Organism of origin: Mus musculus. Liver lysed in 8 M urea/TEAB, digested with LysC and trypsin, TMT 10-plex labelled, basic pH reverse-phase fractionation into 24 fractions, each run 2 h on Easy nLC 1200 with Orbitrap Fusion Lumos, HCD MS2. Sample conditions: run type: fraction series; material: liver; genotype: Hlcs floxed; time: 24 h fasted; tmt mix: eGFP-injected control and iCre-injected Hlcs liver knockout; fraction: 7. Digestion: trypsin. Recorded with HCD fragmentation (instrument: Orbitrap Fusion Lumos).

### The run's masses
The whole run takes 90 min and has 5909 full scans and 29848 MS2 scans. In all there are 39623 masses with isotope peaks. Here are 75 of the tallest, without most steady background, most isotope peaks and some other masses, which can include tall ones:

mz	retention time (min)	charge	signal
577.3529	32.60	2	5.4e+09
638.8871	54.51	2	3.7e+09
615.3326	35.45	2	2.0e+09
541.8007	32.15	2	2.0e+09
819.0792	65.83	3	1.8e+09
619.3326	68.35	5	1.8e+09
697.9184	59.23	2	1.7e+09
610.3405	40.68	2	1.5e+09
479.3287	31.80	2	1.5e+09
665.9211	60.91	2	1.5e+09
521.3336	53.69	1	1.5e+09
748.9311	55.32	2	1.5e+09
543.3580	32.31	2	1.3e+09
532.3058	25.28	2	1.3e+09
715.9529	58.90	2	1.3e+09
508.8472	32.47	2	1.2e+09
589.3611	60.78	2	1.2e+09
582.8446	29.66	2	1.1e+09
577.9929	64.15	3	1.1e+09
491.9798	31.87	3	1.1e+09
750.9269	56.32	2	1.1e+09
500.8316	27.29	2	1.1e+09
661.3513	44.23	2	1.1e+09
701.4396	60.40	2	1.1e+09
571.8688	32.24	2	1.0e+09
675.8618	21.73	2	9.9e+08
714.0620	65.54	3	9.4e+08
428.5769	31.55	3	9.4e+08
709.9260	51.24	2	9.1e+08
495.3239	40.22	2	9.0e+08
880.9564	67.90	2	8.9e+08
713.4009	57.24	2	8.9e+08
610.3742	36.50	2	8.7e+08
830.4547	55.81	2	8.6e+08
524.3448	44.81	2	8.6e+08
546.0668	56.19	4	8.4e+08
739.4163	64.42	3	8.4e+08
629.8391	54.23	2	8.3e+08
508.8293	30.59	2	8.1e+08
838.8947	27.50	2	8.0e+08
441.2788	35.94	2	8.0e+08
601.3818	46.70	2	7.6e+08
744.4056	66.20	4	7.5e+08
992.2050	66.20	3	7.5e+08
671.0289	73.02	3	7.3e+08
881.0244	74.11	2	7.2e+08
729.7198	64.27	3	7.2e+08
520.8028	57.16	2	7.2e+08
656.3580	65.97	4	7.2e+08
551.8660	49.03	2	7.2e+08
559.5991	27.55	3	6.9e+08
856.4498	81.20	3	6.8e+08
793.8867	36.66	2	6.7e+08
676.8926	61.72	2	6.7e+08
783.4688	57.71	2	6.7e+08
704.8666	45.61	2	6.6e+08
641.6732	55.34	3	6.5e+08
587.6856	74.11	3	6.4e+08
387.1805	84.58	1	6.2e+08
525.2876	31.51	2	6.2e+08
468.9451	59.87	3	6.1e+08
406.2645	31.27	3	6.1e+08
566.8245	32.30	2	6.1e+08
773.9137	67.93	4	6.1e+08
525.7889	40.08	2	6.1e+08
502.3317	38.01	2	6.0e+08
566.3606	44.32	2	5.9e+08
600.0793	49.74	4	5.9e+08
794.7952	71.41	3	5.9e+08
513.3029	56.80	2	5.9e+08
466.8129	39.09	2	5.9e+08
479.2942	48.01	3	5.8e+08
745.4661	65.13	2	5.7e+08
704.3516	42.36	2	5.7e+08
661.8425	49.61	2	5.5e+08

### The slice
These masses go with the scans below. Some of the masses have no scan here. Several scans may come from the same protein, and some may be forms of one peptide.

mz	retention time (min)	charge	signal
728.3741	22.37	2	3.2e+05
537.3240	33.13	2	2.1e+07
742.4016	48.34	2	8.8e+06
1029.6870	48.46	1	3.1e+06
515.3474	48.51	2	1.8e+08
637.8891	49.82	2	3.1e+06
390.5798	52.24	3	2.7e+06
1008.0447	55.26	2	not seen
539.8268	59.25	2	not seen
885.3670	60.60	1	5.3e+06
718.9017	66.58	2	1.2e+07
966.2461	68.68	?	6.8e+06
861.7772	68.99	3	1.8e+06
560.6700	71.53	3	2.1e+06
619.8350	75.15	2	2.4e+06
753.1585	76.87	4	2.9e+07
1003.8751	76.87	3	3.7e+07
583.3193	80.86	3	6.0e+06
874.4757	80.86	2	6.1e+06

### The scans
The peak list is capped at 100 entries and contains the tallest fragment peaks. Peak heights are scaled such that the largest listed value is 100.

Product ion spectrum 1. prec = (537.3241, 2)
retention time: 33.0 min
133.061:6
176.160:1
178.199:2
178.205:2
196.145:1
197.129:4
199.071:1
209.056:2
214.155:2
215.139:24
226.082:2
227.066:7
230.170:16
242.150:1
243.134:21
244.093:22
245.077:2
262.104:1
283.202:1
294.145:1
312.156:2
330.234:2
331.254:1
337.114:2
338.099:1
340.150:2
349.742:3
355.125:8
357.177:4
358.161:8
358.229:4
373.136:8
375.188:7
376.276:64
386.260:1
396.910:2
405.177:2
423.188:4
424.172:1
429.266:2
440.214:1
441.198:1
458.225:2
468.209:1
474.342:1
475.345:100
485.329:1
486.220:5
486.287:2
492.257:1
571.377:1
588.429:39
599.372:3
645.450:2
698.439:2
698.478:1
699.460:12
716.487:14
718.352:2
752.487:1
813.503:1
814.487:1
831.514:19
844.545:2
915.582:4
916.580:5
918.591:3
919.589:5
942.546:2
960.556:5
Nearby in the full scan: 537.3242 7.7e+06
Best hit: [Acetyl]-DSIAGVLK[TMT6plex] - medium; alternatively [Acetyl]-DSIAGLVK[TMT6plex] - very low
Two adjacent residues could be the other way round.
Source protein: SLIT-ROBO Rho GTPase-activating protein 2 (Srgap2, Q91Z67), if the peptide is right
Ion assignments, assuming the first: 227.066 (b2-H2O+) | 230.170 (cleaved tag) | 242.150 (internal IAG) | 245.077 (b2+) | 340.150 (b3-H2O+) | 358.161 (b3+) | 376.276 (y1+) | 458.225 (a5+) | 468.209 (b5-H2O+) | 486.220 (b5+) | 588.429 (y3+) | 645.450 (y4+) | 699.460 (y5-NH3+) | 716.487 (y5+)

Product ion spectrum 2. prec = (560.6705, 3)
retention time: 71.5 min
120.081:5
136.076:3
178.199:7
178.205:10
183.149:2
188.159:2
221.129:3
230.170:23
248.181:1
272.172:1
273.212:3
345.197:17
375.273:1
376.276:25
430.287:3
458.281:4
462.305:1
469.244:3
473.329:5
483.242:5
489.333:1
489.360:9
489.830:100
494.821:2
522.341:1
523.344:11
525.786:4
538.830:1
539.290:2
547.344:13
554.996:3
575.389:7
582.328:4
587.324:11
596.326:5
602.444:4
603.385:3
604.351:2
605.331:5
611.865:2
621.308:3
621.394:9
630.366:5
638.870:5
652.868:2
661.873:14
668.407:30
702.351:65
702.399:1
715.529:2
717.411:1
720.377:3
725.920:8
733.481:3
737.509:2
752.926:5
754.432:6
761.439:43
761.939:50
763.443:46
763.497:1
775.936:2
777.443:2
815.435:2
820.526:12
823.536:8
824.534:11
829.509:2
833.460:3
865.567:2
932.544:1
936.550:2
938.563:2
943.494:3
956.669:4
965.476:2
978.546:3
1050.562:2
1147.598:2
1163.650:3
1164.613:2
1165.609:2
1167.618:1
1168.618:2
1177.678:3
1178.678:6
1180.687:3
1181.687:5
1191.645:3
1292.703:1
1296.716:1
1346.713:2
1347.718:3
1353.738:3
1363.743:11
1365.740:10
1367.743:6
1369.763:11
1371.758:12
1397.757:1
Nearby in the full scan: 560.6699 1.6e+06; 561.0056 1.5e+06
Best hit: no peptide assigned

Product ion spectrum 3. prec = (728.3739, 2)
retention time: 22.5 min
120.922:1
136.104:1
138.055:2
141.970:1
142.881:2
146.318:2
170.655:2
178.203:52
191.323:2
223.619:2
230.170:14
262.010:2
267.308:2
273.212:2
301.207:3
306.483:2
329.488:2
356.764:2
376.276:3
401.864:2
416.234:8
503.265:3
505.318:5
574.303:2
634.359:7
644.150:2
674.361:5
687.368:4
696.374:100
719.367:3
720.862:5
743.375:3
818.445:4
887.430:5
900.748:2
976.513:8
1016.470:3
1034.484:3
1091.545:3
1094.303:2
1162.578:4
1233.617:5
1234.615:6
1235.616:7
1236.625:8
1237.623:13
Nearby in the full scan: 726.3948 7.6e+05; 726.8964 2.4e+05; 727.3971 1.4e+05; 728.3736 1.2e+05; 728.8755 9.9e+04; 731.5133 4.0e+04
Best hit: [TMT6plex]-ADSAM[Oxidation]TEEK[TMT6plex] - fairly high
Source protein: Solute carrier family 2, facilitated glucose transporter member 9 (Slc2a9, Q3T9X0)
Ion assignments: 230.170 (cleaved tag) | 273.212 (a1+) | 301.207 (b1+) | 376.276 (y1+) | 416.234 (b2+) | 503.265 (b3+) | 505.318 (y2+) | 574.303 (b4+) | 634.359 (y3+) | 696.374 (prec-CH4SO++) | 719.367 (prec-H2O++) | 818.445 (y5-CH4SO+) | 887.430 (b7-CH4SO+) | 976.513 (y7-CH4SO+) | 1016.470 (b8-CH4SO+) | 1091.545 (y8-CH4SO+)

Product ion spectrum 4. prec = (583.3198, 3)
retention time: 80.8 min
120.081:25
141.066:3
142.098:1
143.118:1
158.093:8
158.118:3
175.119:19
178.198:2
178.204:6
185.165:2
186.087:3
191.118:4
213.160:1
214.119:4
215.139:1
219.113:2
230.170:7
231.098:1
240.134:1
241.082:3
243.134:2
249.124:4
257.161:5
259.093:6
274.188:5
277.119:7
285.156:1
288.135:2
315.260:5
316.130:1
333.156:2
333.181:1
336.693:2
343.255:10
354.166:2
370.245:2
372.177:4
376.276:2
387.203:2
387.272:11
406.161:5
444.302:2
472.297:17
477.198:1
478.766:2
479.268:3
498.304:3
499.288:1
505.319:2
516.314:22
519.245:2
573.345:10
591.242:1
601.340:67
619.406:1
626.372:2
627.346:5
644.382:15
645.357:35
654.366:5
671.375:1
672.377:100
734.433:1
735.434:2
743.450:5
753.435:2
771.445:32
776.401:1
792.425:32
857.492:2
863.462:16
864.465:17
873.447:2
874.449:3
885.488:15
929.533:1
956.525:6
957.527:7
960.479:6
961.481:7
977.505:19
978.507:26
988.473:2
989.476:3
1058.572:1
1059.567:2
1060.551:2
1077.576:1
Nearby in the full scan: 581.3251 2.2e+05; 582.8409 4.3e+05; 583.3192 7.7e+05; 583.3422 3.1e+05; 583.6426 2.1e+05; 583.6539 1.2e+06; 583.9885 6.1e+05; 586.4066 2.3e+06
Best hit: [TMT6plex]-IEEAVNAFEELVR - high
Source protein: Aspartyl/asparaginyl beta-hydroxylase (Asph, Q8BSY0)
Ion assignments: 120.081 (immonium F) | 158.093 (y1-NH3+) | 175.119 (y1+) | 185.165 (internal LV-CO) | 186.087 (internal NA) | 191.118 (internal AF-CO) | 213.160 (internal LV) | 214.119 (internal VN) | 215.139 (internal EL-CO) | 219.113 (internal AF) | 230.170 (cleaved tag) | 231.098 (internal EE-CO) | 241.082 (internal EE-H2O) | 243.134 (internal EL) | 249.124 (internal FE-CO) | 257.161 (y2-NH3+) | 259.093 (internal EE) | 274.188 (y2+) | 277.119 (internal FE) | 285.156 (internal AVN) | 315.260 (a1+) | 333.156 (internal NAF) | 343.255 (b1+) | 354.166 (internal EEL-H2O) | 370.245 (y3-NH3+) | 372.177 (internal EEL) | 387.272 (y3+) | 406.161 (internal FEE) | 444.302 (a2+) | 472.297 (b2+) | 477.198 (internal AFEE) | 498.304 (y4-H2O+) | 499.288 (y4-NH3+) | 516.314 (y4+) | 519.245 (internal FEEL) | 573.345 (a3+) | 601.340 (b3+) | 627.346 (y5-H2O+) | 644.382 (a4+) | 645.357 (y5+) | 654.366 (b4-H2O+) | 672.377 (b4+) | 743.450 (a5+) | 753.435 (b5-H2O+) | 771.445 (b5+) | 792.425 (y6+) | 857.492 (a6+) | 863.462 (y7+) | 864.465 (y7+ isotope) | 885.488 (b6+) | 956.525 (b7+) | 957.527 (b7+ isotope) | 960.479 (y8-NH3+) | 961.481 (y8-NH3+ isotope) | 977.505 (y8+) | 1058.572 (y9-H2O+)

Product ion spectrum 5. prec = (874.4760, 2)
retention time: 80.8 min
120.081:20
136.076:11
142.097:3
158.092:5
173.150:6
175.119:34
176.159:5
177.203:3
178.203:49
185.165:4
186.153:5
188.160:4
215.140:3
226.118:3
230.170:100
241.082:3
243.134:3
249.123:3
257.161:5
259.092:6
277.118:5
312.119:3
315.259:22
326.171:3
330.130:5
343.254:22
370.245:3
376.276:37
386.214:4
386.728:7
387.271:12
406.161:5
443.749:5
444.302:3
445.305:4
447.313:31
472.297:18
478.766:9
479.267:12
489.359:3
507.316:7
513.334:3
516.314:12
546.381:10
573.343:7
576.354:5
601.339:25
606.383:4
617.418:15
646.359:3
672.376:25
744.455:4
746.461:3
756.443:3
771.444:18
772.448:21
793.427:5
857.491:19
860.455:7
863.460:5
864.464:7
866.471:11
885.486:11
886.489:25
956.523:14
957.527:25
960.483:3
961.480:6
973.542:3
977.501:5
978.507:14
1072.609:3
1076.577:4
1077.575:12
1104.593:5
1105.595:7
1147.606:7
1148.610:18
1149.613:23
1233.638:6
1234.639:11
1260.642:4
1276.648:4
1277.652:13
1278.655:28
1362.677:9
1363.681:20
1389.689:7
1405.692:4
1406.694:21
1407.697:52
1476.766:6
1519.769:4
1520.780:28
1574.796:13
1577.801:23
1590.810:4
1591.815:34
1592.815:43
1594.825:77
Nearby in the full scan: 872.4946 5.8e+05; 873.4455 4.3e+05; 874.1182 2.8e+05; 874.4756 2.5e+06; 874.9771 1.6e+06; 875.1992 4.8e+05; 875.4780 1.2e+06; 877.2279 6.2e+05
The same neutral mass as scan 4, in a different charge state and at about the same time. The peaks in common include that scan's b5+, b6+, b7+, y1+, y3+, y4+, y7+ and y8+.
Best hit: [TMT6plex]-IEEAVNAFEELVR - high
Source protein: Aspartyl/asparaginyl beta-hydroxylase (Asph, Q8BSY0)
Ion assignments: 120.081 (immonium F) | 158.092 (y1-NH3+) | 175.119 (y1+) | 230.170 (cleaved tag) | 257.161 (y2-NH3+) | 312.119 (internal EEA-H2O) | 315.259 (a1+) | 330.130 (internal EEA) | 343.254 (b1+) | 370.245 (y3-NH3+) | 387.271 (y3+) | 406.161 (internal FEE) | 444.302 (a2+) | 472.297 (b2+) | 516.314 (y4+) | 573.343 (a3+) | 601.339 (b3+) | 672.376 (b4+) | 771.444 (b5+) | 857.491 (a6+) | 863.460 (y7+) | 885.486 (b6+) | 956.523 (b7+) | 960.483 (y8-NH3+) | 977.501 (y8+) | 1076.577 (y9+) | 1147.606 (y10+) | 1276.648 (y11+) | 1405.692 (y12+)

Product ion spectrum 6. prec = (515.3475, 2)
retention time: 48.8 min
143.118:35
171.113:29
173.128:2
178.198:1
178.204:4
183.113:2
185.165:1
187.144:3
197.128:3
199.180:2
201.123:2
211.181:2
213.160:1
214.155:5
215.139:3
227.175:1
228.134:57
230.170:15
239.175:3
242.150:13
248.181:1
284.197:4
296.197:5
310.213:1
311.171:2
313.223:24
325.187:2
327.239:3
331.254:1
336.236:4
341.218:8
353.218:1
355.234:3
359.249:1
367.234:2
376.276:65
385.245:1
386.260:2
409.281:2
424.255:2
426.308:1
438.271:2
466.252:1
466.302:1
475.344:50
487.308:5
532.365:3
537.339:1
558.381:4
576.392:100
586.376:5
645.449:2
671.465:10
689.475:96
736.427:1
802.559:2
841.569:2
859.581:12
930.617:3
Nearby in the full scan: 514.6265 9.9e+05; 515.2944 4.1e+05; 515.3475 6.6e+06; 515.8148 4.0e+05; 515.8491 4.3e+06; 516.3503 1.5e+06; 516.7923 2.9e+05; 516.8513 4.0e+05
Best hit: VAGILTVK[TMT6plex] - high
Source protein: Aconitate hydratase, mitochondrial (Aco2, Q99KI0)
Ion assignments: 143.118 (a2+) | 171.113 (b2+) | 173.128 (internal TV-CO) | 183.113 (internal TV-H2O) | 187.144 (internal LT-CO) | 197.128 (internal LT-H2O) | 199.180 (internal IL-CO) | 201.123 (internal TV) | 215.139 (internal LT) | 227.175 (internal IL) | 228.134 (b3+) | 230.170 (cleaved tag) | 242.150 (internal AGI) | 284.197 (internal GIL) | 313.223 (a4+) | 336.236 (y4-H2O++) | 341.218 (b4+) | 355.234 (internal AGIL) | 359.249 (y1-NH3+) | 376.276 (y1+) | 385.245 (internal GILT) | 475.344 (y2+) | 537.339 (b6-H2O+) | 558.381 (y3-H2O+) | 576.392 (y3+) | 671.465 (y4-H2O+) | 689.475 (y4+) | 802.559 (y5+) | 841.569 (y6-H2O+) | 859.581 (y6+) | 930.617 (y7+)

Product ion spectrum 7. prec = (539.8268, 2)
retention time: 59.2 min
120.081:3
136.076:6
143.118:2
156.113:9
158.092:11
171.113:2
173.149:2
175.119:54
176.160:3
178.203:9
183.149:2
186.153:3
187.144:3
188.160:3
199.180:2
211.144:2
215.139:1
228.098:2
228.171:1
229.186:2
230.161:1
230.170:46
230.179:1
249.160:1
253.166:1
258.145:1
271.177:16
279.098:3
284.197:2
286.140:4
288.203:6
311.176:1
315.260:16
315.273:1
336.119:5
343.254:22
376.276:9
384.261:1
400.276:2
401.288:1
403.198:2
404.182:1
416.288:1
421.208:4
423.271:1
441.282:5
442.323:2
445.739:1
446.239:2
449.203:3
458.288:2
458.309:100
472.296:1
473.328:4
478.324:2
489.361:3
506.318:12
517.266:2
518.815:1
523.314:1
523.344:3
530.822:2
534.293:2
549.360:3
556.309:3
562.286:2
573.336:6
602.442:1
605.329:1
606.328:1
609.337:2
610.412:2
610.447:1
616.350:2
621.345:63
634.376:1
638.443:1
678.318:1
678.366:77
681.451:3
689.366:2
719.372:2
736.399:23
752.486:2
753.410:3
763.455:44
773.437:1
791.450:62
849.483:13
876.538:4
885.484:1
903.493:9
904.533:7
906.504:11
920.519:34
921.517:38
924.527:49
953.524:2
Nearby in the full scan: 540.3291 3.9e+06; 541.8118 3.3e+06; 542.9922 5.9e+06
Best hit: [TMT6plex]-LYDGLLR - high
Source protein: Glycogen [starch] synthase, liver (Gys2, Q8VCB3)
Ion assignments: 136.076 (immonium Y) | 143.118 (internal GL-CO) | 158.092 (y1-NH3+) | 171.113 (internal GL) | 175.119 (y1+) | 230.170 (cleaved tag) | 271.177 (y2-NH3+) | 279.098 (internal YD) | 284.197 (internal GLL) | 286.140 (internal DGL) | 288.203 (y2+) | 315.260 (a1+) | 336.119 (internal YDG) | 343.254 (b1+) | 384.261 (y3-NH3+) | 401.288 (y3+) | 441.282 (y4-NH3+) | 449.203 (internal YDGL) | 458.309 (y4+) | 478.324 (a2+) | 506.318 (b2+) | 530.822 (prec-H2O++) | 556.309 (y5-NH3+) | 573.336 (y5+) | 621.345 (b3+) | 678.366 (b4+) | 719.372 (y6-NH3+) | 736.399 (y6+) | 763.455 (a5+) | 773.437 (b5-H2O+) | 791.450 (b5+) | 876.538 (a6+) | 904.533 (b6+)

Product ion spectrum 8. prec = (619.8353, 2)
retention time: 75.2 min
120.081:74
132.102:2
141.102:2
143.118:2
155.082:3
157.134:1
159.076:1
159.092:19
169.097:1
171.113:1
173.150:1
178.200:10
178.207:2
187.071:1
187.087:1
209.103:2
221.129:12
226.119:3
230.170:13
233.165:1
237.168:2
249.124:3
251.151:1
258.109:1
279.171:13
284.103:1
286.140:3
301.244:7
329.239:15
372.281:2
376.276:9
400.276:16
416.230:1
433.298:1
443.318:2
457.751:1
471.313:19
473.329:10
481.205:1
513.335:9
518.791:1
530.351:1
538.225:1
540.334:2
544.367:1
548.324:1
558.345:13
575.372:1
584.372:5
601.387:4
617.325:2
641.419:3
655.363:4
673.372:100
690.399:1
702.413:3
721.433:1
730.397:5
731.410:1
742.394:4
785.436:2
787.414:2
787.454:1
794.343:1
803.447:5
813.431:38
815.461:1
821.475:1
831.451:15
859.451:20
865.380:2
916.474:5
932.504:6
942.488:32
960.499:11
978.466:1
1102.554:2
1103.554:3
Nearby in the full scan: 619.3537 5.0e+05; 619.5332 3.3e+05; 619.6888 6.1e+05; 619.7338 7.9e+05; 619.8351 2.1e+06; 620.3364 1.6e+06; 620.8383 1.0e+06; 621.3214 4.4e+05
Best hit: unknown

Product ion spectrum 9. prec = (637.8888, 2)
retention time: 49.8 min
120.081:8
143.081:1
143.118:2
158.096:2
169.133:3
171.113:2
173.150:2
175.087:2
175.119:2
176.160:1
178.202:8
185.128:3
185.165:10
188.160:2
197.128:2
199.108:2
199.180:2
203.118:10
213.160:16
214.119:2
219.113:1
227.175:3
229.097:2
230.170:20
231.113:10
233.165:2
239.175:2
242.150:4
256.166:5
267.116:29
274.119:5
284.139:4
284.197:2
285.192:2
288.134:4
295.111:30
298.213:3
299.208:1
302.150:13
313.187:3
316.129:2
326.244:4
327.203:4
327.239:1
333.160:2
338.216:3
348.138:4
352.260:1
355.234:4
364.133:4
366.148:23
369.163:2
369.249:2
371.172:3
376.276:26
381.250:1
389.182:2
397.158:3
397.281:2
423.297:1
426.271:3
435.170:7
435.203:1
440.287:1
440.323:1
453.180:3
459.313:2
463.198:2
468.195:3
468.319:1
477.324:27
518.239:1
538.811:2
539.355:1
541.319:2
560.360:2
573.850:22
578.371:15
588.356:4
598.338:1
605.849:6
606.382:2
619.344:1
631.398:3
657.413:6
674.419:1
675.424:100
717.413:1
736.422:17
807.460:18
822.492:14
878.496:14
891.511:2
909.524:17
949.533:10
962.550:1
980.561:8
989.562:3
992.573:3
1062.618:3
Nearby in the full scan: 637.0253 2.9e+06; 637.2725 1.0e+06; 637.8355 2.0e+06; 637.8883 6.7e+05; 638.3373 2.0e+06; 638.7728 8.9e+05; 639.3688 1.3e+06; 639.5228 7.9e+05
Best hit: VLLAAAVC[Carbamidomethyl]TK[TMT6plex] - high
Source protein: Coatomer subunit delta (Arcn1, Q5XJY5)
Ion assignments: 185.165 (a2+) | 213.160 (b2+) | 214.119 (internal AAA) | 230.170 (cleaved tag) | 242.150 (internal AAV) | 256.166 (internal LAA) | 298.213 (internal LLA) | 313.187 (internal AAAV) | 326.244 (b3+) | 327.203 (internal LAAA) | 369.249 (internal LLAA) | 376.276 (y1+) | 397.281 (b4+) | 440.323 (a5+) | 459.313 (y2-H2O+) | 468.319 (b5+) | 477.324 (y2+) | 539.355 (b6+) | 588.356 (y9++) | 619.344 (y3-H2O+) | 736.422 (y4+) | 807.460 (y5+) | 878.496 (y6+) | 949.533 (y7+) | 1062.618 (y8+)

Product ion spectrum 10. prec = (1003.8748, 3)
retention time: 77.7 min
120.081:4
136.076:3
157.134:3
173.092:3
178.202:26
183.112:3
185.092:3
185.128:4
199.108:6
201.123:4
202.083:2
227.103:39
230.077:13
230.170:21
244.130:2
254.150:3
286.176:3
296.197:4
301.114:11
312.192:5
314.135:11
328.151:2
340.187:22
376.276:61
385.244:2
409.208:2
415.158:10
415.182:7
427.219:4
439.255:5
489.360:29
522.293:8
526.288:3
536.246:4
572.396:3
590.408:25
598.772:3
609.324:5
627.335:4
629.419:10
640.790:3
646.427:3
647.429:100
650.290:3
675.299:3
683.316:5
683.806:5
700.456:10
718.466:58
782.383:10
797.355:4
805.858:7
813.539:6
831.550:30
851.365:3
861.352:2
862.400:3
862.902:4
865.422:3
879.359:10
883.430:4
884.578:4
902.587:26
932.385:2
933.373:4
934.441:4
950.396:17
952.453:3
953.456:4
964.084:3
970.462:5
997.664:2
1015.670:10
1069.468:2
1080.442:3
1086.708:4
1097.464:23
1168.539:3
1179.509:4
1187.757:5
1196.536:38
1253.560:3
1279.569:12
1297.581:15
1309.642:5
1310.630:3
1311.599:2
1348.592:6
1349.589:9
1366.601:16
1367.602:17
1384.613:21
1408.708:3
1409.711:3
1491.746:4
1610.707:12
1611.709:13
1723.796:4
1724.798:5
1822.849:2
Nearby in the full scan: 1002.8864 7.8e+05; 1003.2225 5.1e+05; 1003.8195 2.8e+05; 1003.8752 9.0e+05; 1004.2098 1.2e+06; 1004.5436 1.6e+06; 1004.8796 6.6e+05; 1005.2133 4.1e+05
Best hit: NDANPETHAFVTSPEIVTALAIAGTLK[TMT6plex] - high
Source protein: Aconitate hydratase, mitochondrial (Aco2, Q99KI0)
Ion assignments: 120.081 (immonium F) | 157.134 (internal AL-CO) | 173.092 (internal TA) | 183.112 (internal VT-H2O) | 185.092 (internal SP) | 185.128 (internal AL) | 199.108 (internal PE-CO) | 201.123 (internal VT) | 202.083 (a2+) | 227.103 (internal PE) | 230.077 (b2+) | 230.170 (cleaved tag) | 286.176 (internal TAL) | 301.114 (b3+) | 314.135 (internal SPE) | 328.151 (internal PET) | 340.187 (internal PEI) | 376.276 (y1+) | 385.244 (internal IVTA) | 415.158 (b4+) | 415.182 (internal TSPE) | 427.219 (internal SPEI) | 439.255 (internal PEIV) | 489.360 (y2+) | 536.246 (internal PETHA) | 572.396 (y3-H2O+) | 590.408 (y3+) | 598.772 (b11++) | 629.419 (y4-H2O+) | 647.429 (y4+) | 683.316 (internal PETHAF) | 683.806 (b13-H2O++) | 700.456 (y12++) | 718.466 (y5+) | 805.858 (b15++) | 813.539 (y6-H2O+) | 831.550 (y6+) | 851.365 (a8+) | 861.352 (b8-H2O+) | 862.400 (b16++) | 862.902 (b16++ isotope) | 879.359 (b8+) | 884.578 (y7-H2O+) | 902.587 (y7+) | 932.385 (b9-H2O+) | 933.373 (b9-NH3+) | 950.396 (b9+) | 953.456 (b18-H2O++) | 997.664 (y8-H2O+) | 1015.670 (y8+) | 1069.468 (a10+) | 1080.442 (b10-NH3+) | 1086.708 (y9+) | 1097.464 (b10+) | 1168.539 (a11+) | 1179.509 (b11-NH3+) | 1187.757 (y10+) | 1196.536 (b11+) | 1279.569 (b12-H2O+) | 1297.581 (b12+) | 1366.601 (b13-H2O+) | 1367.602 (b13-H2O+ isotope) | 1384.613 (b13+) | 1610.707 (b15+) | 1611.709 (b15+ isotope) | 1723.796 (b16+) | 1724.798 (b16+ isotope) | 1822.849 (b17+)

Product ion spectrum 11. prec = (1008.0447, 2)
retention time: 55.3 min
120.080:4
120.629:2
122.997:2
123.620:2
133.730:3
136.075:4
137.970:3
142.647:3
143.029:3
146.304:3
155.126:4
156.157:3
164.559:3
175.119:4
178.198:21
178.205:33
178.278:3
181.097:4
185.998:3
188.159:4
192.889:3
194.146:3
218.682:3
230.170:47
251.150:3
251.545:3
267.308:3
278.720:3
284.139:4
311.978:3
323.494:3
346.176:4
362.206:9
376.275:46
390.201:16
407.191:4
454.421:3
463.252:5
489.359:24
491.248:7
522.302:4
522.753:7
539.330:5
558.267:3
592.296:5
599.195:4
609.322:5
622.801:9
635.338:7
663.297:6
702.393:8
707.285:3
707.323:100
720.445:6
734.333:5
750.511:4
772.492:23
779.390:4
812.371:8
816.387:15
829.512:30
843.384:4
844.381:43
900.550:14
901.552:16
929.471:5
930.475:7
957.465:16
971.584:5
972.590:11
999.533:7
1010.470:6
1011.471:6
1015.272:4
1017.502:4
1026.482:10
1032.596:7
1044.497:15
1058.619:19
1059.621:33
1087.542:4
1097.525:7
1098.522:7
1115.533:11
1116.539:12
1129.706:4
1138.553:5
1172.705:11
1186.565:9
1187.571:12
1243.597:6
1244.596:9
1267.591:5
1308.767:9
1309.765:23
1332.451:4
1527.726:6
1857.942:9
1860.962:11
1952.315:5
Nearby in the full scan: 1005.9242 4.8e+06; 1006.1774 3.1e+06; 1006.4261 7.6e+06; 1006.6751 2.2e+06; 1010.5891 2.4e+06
Best hit: [TMT6plex]-C[Carbamidomethyl]TTDHISAAGPWLK[TMT6plex] - high
Source protein: Aconitate hydratase, mitochondrial (Aco2, Q99KI0)
Ion assignments: 230.170 (cleaved tag) | 251.150 (internal HI) | 284.139 (internal PW) | 362.206 (a1+) | 376.275 (y1+) | 390.201 (b1+) | 463.252 (a2+) | 489.359 (y2+) | 491.248 (b2+) | 522.753 (b7++) | 558.267 (b8++) | 592.296 (b3+) | 707.323 (b4+) | 772.492 (y4+) | 816.387 (a5+) | 829.512 (y5+) | 844.381 (b5+) | 900.550 (y6+) | 929.471 (a6+) | 957.465 (b6+) | 971.584 (y7+) | 999.533 (prec-NH3++) | 1026.482 (b7-H2O+) | 1044.497 (b7+) | 1058.619 (y8+) | 1087.542 (a8+) | 1097.525 (b8-H2O+) | 1098.522 (b8-H2O+ isotope) | 1115.533 (b8+) | 1116.539 (b8+ isotope) | 1186.565 (b9+) | 1187.571 (b9+ isotope) | 1243.597 (b10+) | 1308.767 (y10+)

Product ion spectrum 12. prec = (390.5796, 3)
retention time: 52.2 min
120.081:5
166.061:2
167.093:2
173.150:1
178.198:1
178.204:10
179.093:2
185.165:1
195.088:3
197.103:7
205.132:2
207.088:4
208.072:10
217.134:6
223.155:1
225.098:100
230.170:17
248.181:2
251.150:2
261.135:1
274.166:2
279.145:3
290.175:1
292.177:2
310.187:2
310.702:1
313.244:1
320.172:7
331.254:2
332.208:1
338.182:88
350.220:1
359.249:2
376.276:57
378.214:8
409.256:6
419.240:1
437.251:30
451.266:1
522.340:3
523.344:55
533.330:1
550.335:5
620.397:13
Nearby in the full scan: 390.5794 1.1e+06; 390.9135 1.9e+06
Best hit: SHIVIPFK[TMT6plex] - high
Source protein: Amyloid beta precursor like protein 2 (Cdebp, Q61482)
Ion assignments: 120.081 (immonium F) | 197.103 (a2+) | 207.088 (b2-H2O+) | 223.155 (internal HI-CO) | 225.098 (b2+) | 230.170 (cleaved tag) | 251.150 (internal HI) | 310.187 (a3+) | 310.702 (y3++) | 320.172 (b3-H2O+) | 338.182 (b3+) | 350.220 (internal HIV) | 359.249 (y1-NH3+) | 376.276 (y1+) | 409.256 (a4+) | 419.240 (b4-H2O+) | 437.251 (b4+) | 522.340 (a5+) | 523.344 (y2+) | 550.335 (b5+) | 620.397 (y3+)

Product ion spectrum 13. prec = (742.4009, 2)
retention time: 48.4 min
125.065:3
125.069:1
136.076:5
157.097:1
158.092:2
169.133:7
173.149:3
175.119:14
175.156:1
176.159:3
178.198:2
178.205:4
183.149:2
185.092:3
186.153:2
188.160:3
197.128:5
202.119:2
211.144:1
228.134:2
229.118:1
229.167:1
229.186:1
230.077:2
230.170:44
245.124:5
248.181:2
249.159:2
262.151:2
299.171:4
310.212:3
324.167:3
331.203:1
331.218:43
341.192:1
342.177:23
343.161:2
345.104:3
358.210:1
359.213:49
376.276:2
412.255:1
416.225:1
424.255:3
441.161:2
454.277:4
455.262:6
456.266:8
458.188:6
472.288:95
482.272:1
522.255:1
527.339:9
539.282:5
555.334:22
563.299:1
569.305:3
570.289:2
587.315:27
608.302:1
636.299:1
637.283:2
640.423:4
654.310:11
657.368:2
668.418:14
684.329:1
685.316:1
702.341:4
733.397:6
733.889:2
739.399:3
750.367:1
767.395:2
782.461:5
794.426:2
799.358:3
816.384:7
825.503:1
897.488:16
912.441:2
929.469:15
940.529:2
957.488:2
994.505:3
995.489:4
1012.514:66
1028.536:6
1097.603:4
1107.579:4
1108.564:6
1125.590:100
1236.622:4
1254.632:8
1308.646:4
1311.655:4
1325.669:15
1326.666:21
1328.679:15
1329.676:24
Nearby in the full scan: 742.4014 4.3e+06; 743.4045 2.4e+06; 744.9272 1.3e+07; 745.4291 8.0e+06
Best hit: [TMT6plex]-EPVLNDDLPSR - high
Source protein: Dimethylaniline monooxygenase [N-oxide-forming] 2 (Fmo2, Q8K2I3)
Ion assignments: 157.097 (internal PS-CO) | 158.092 (y1-NH3+) | 169.133 (internal PV-CO) | 175.119 (y1+) | 183.149 (internal LP-CO) | 185.092 (internal PS) | 197.128 (internal PV) | 211.144 (internal LP) | 228.134 (internal LN) | 229.118 (internal DL) | 230.077 (internal ND) | 230.170 (cleaved tag) | 245.124 (y2-NH3+) | 262.151 (y2+) | 310.212 (internal PVL) | 331.218 (a1+) | 341.192 (y3-H2O+) | 342.177 (y3-NH3+) | 343.161 (y6-NH3++) | 345.104 (internal NDD) | 359.213 (b1+) | 424.255 (internal PVLN) | 454.277 (y4-H2O+) | 455.262 (y4-NH3+) | 456.266 (b2+) | 458.188 (internal LNDD) | 472.288 (y4+) | 527.339 (a3+) | 539.282 (internal PVLND) | 555.334 (b3+) | 563.299 (y10++) | 569.305 (y5-H2O+) | 570.289 (y5-NH3+) | 587.315 (y5+) | 640.423 (a4+) | 654.310 (internal PVLNDD) | 668.418 (b4+) | 684.329 (y6-H2O+) | 685.316 (y6-NH3+) | 702.341 (y6+) | 733.397 (prec-H2O++) | 733.889 (prec-NH3++) | 782.461 (b5+) | 799.358 (y7-NH3+) | 816.384 (y7+) | 897.488 (b6+) | 912.441 (y8-NH3+) | 929.469 (y8+) | 994.505 (b7-H2O+) | 995.489 (b7-NH3+) | 1012.514 (b7+) | 1028.536 (y9+) | 1097.603 (a8+) | 1107.579 (b8-H2O+) | 1108.564 (b8-NH3+) | 1125.590 (b8+)

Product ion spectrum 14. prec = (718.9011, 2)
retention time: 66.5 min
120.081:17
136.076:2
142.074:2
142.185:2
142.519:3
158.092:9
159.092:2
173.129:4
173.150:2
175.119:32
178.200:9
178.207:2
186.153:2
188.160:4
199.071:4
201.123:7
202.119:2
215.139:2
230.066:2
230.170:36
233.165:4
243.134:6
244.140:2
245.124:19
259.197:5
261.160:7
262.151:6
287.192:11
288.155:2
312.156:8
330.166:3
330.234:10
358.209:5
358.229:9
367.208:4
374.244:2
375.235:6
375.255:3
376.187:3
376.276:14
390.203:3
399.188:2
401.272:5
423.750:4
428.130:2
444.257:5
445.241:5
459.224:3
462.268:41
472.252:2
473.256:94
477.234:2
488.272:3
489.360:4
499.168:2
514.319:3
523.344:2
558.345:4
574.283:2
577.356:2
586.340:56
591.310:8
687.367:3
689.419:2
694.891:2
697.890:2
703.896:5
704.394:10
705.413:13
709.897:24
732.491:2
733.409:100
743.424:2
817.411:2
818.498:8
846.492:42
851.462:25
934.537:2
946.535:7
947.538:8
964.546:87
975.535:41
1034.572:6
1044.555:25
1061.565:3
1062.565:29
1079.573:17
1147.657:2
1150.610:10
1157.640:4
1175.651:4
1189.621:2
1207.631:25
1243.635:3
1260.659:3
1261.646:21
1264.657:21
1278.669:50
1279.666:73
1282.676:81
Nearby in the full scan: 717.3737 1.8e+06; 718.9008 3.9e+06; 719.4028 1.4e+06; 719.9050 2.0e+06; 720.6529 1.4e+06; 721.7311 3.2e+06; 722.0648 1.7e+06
Best hit: [TMT6plex]-GADIFLESLSR - high
Source protein: Glycogen [starch] synthase, liver (Gys2, Q8VCB3)
Ion assignments: 120.081 (immonium F) | 158.092 (y1-NH3+) | 173.129 (internal SL-CO) | 175.119 (y1+) | 201.123 (internal SL) | 215.139 (internal LE-CO) | 230.170 (cleaved tag) | 233.165 (internal IF-CO) | 243.134 (internal LE) | 244.140 (y2-H2O+) | 245.124 (y2-NH3+) | 259.197 (a1+) | 261.160 (internal IF) | 262.151 (y2+) | 287.192 (b1+) | 288.155 (internal SLS) | 312.156 (internal LES-H2O) | 330.166 (internal LES) | 330.234 (a2+) | 358.209 (y3-NH3+) | 358.229 (b2+) | 374.244 (internal IFL) | 375.235 (y3+) | 376.187 (internal DIF) | 390.203 (internal FLE) | 444.257 (y4-H2O+) | 445.241 (y4-NH3+) | 462.268 (y4+) | 473.256 (b3+) | 477.234 (internal FLES) | 558.345 (a4+) | 574.283 (y5-NH3+) | 586.340 (b4+) | 591.310 (y5+) | 687.367 (y6-NH3+) | 704.394 (y6+) | 705.413 (a5+) | 709.897 (prec-H2O++) | 733.409 (b5+) | 818.498 (a6+) | 846.492 (b6+) | 851.462 (y7+) | 946.535 (y8-H2O+) | 947.538 (a7+) | 964.546 (y8+) | 975.535 (b7+) | 1034.572 (a8+) | 1044.555 (b8-H2O+) | 1061.565 (y9-H2O+) | 1062.565 (b8+) | 1079.573 (y9+) | 1147.657 (a9+) | 1150.610 (y10+) | 1157.640 (b9-H2O+) | 1175.651 (b9+)

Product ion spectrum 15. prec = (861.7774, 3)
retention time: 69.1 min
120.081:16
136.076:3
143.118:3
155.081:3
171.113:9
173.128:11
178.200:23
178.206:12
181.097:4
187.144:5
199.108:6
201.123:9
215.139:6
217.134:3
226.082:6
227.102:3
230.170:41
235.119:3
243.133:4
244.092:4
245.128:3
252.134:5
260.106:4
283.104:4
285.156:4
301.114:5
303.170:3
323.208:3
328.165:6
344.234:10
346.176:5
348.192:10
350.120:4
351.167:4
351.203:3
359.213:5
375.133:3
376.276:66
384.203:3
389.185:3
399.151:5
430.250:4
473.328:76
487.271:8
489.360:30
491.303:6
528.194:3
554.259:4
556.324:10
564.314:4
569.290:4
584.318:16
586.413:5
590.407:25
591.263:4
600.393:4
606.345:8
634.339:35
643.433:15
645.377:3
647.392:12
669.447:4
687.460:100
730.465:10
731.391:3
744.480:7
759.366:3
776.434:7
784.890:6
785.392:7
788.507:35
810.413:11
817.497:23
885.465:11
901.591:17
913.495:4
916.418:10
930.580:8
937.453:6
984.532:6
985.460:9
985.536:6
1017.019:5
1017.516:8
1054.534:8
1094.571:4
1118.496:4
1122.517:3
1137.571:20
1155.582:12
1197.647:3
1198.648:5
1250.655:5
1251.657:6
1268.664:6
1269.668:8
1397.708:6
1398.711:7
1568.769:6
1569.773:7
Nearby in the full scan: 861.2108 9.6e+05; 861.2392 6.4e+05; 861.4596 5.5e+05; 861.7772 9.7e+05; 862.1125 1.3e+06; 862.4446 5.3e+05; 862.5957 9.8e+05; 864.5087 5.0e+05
Best hit: VAMQDATAQMAM[Oxidation]LQFISSGLPK[TMT6plex] - fairly high
Source protein: Aconitate hydratase, mitochondrial (Aco2, Q99KI0)
Ion assignments: 120.081 (immonium F) | 143.118 (a2+) | 171.113 (b2+) | 230.170 (cleaved tag) | 348.192 (internal FIS) | 350.120 (internal MAM[Oxidation]) | 375.133 (internal MQD) | 376.276 (y1+) | 389.185 (internal M[Oxidation]LQ) | 473.328 (y2+) | 586.413 (y3+) | 643.433 (y4+) | 730.465 (y5+) | 817.497 (y6+) | 916.418 (b9+) | 930.580 (y7+) | 984.532 (y16++) | 1118.496 (b11+)

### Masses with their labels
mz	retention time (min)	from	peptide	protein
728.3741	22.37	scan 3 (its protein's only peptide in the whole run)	[TMT6plex]-ADSAM[Oxidation]TEEK[TMT6plex]	Slc2a9 (rests on one peptide)
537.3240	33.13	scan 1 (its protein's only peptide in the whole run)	[Acetyl]-DSIAGVLK[TMT6plex] (uncertain)	Srgap2, if the peptide is right (rests on one peptide)
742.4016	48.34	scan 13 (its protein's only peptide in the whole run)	[TMT6plex]-EPVLNDDLPSR	Fmo2 (rests on one peptide)
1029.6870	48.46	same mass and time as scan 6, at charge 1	VAGILTVK[TMT6plex]	Aco2
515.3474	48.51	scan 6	VAGILTVK[TMT6plex]	Aco2
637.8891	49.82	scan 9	VLLAAAVC[Carbamidomethyl]TK[TMT6plex]	Arcn1
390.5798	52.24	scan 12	SHIVIPFK[TMT6plex]	Cdebp
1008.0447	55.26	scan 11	[TMT6plex]-C[Carbamidomethyl]TTDHISAAGPWLK[TMT6plex]	Aco2
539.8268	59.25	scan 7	[TMT6plex]-LYDGLLR	Gys2
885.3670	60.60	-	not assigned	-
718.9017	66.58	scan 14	[TMT6plex]-GADIFLESLSR	Gys2
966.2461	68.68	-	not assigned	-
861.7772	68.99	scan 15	VAMQDATAQMAM[Oxidation]LQFISSGLPK[TMT6plex]	Aco2
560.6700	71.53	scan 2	not assigned	-
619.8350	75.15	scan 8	not assigned	-
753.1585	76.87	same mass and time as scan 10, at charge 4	NDANPETHAFVTSPEIVTALAIAGTLK[TMT6plex]	Aco2
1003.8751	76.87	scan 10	NDANPETHAFVTSPEIVTALAIAGTLK[TMT6plex]	Aco2
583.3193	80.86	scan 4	[TMT6plex]-IEEAVNAFEELVR	Asph
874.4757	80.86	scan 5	[TMT6plex]-IEEAVNAFEELVR	Asph

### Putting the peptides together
- Scans 6, 10, 11 and 15: 4 peptides of Aconitate hydratase, mitochondrial (Aco2, Q99KI0). These scans cover residues 96-117, 251-258, 480-506 and 592-605 of its 780 residues.
- Scans 7 and 14: 2 peptides of Glycogen [starch] synthase, liver (Gys2, Q8VCB3). These scans cover residues 338-348 and 404-410 of its 704 residues.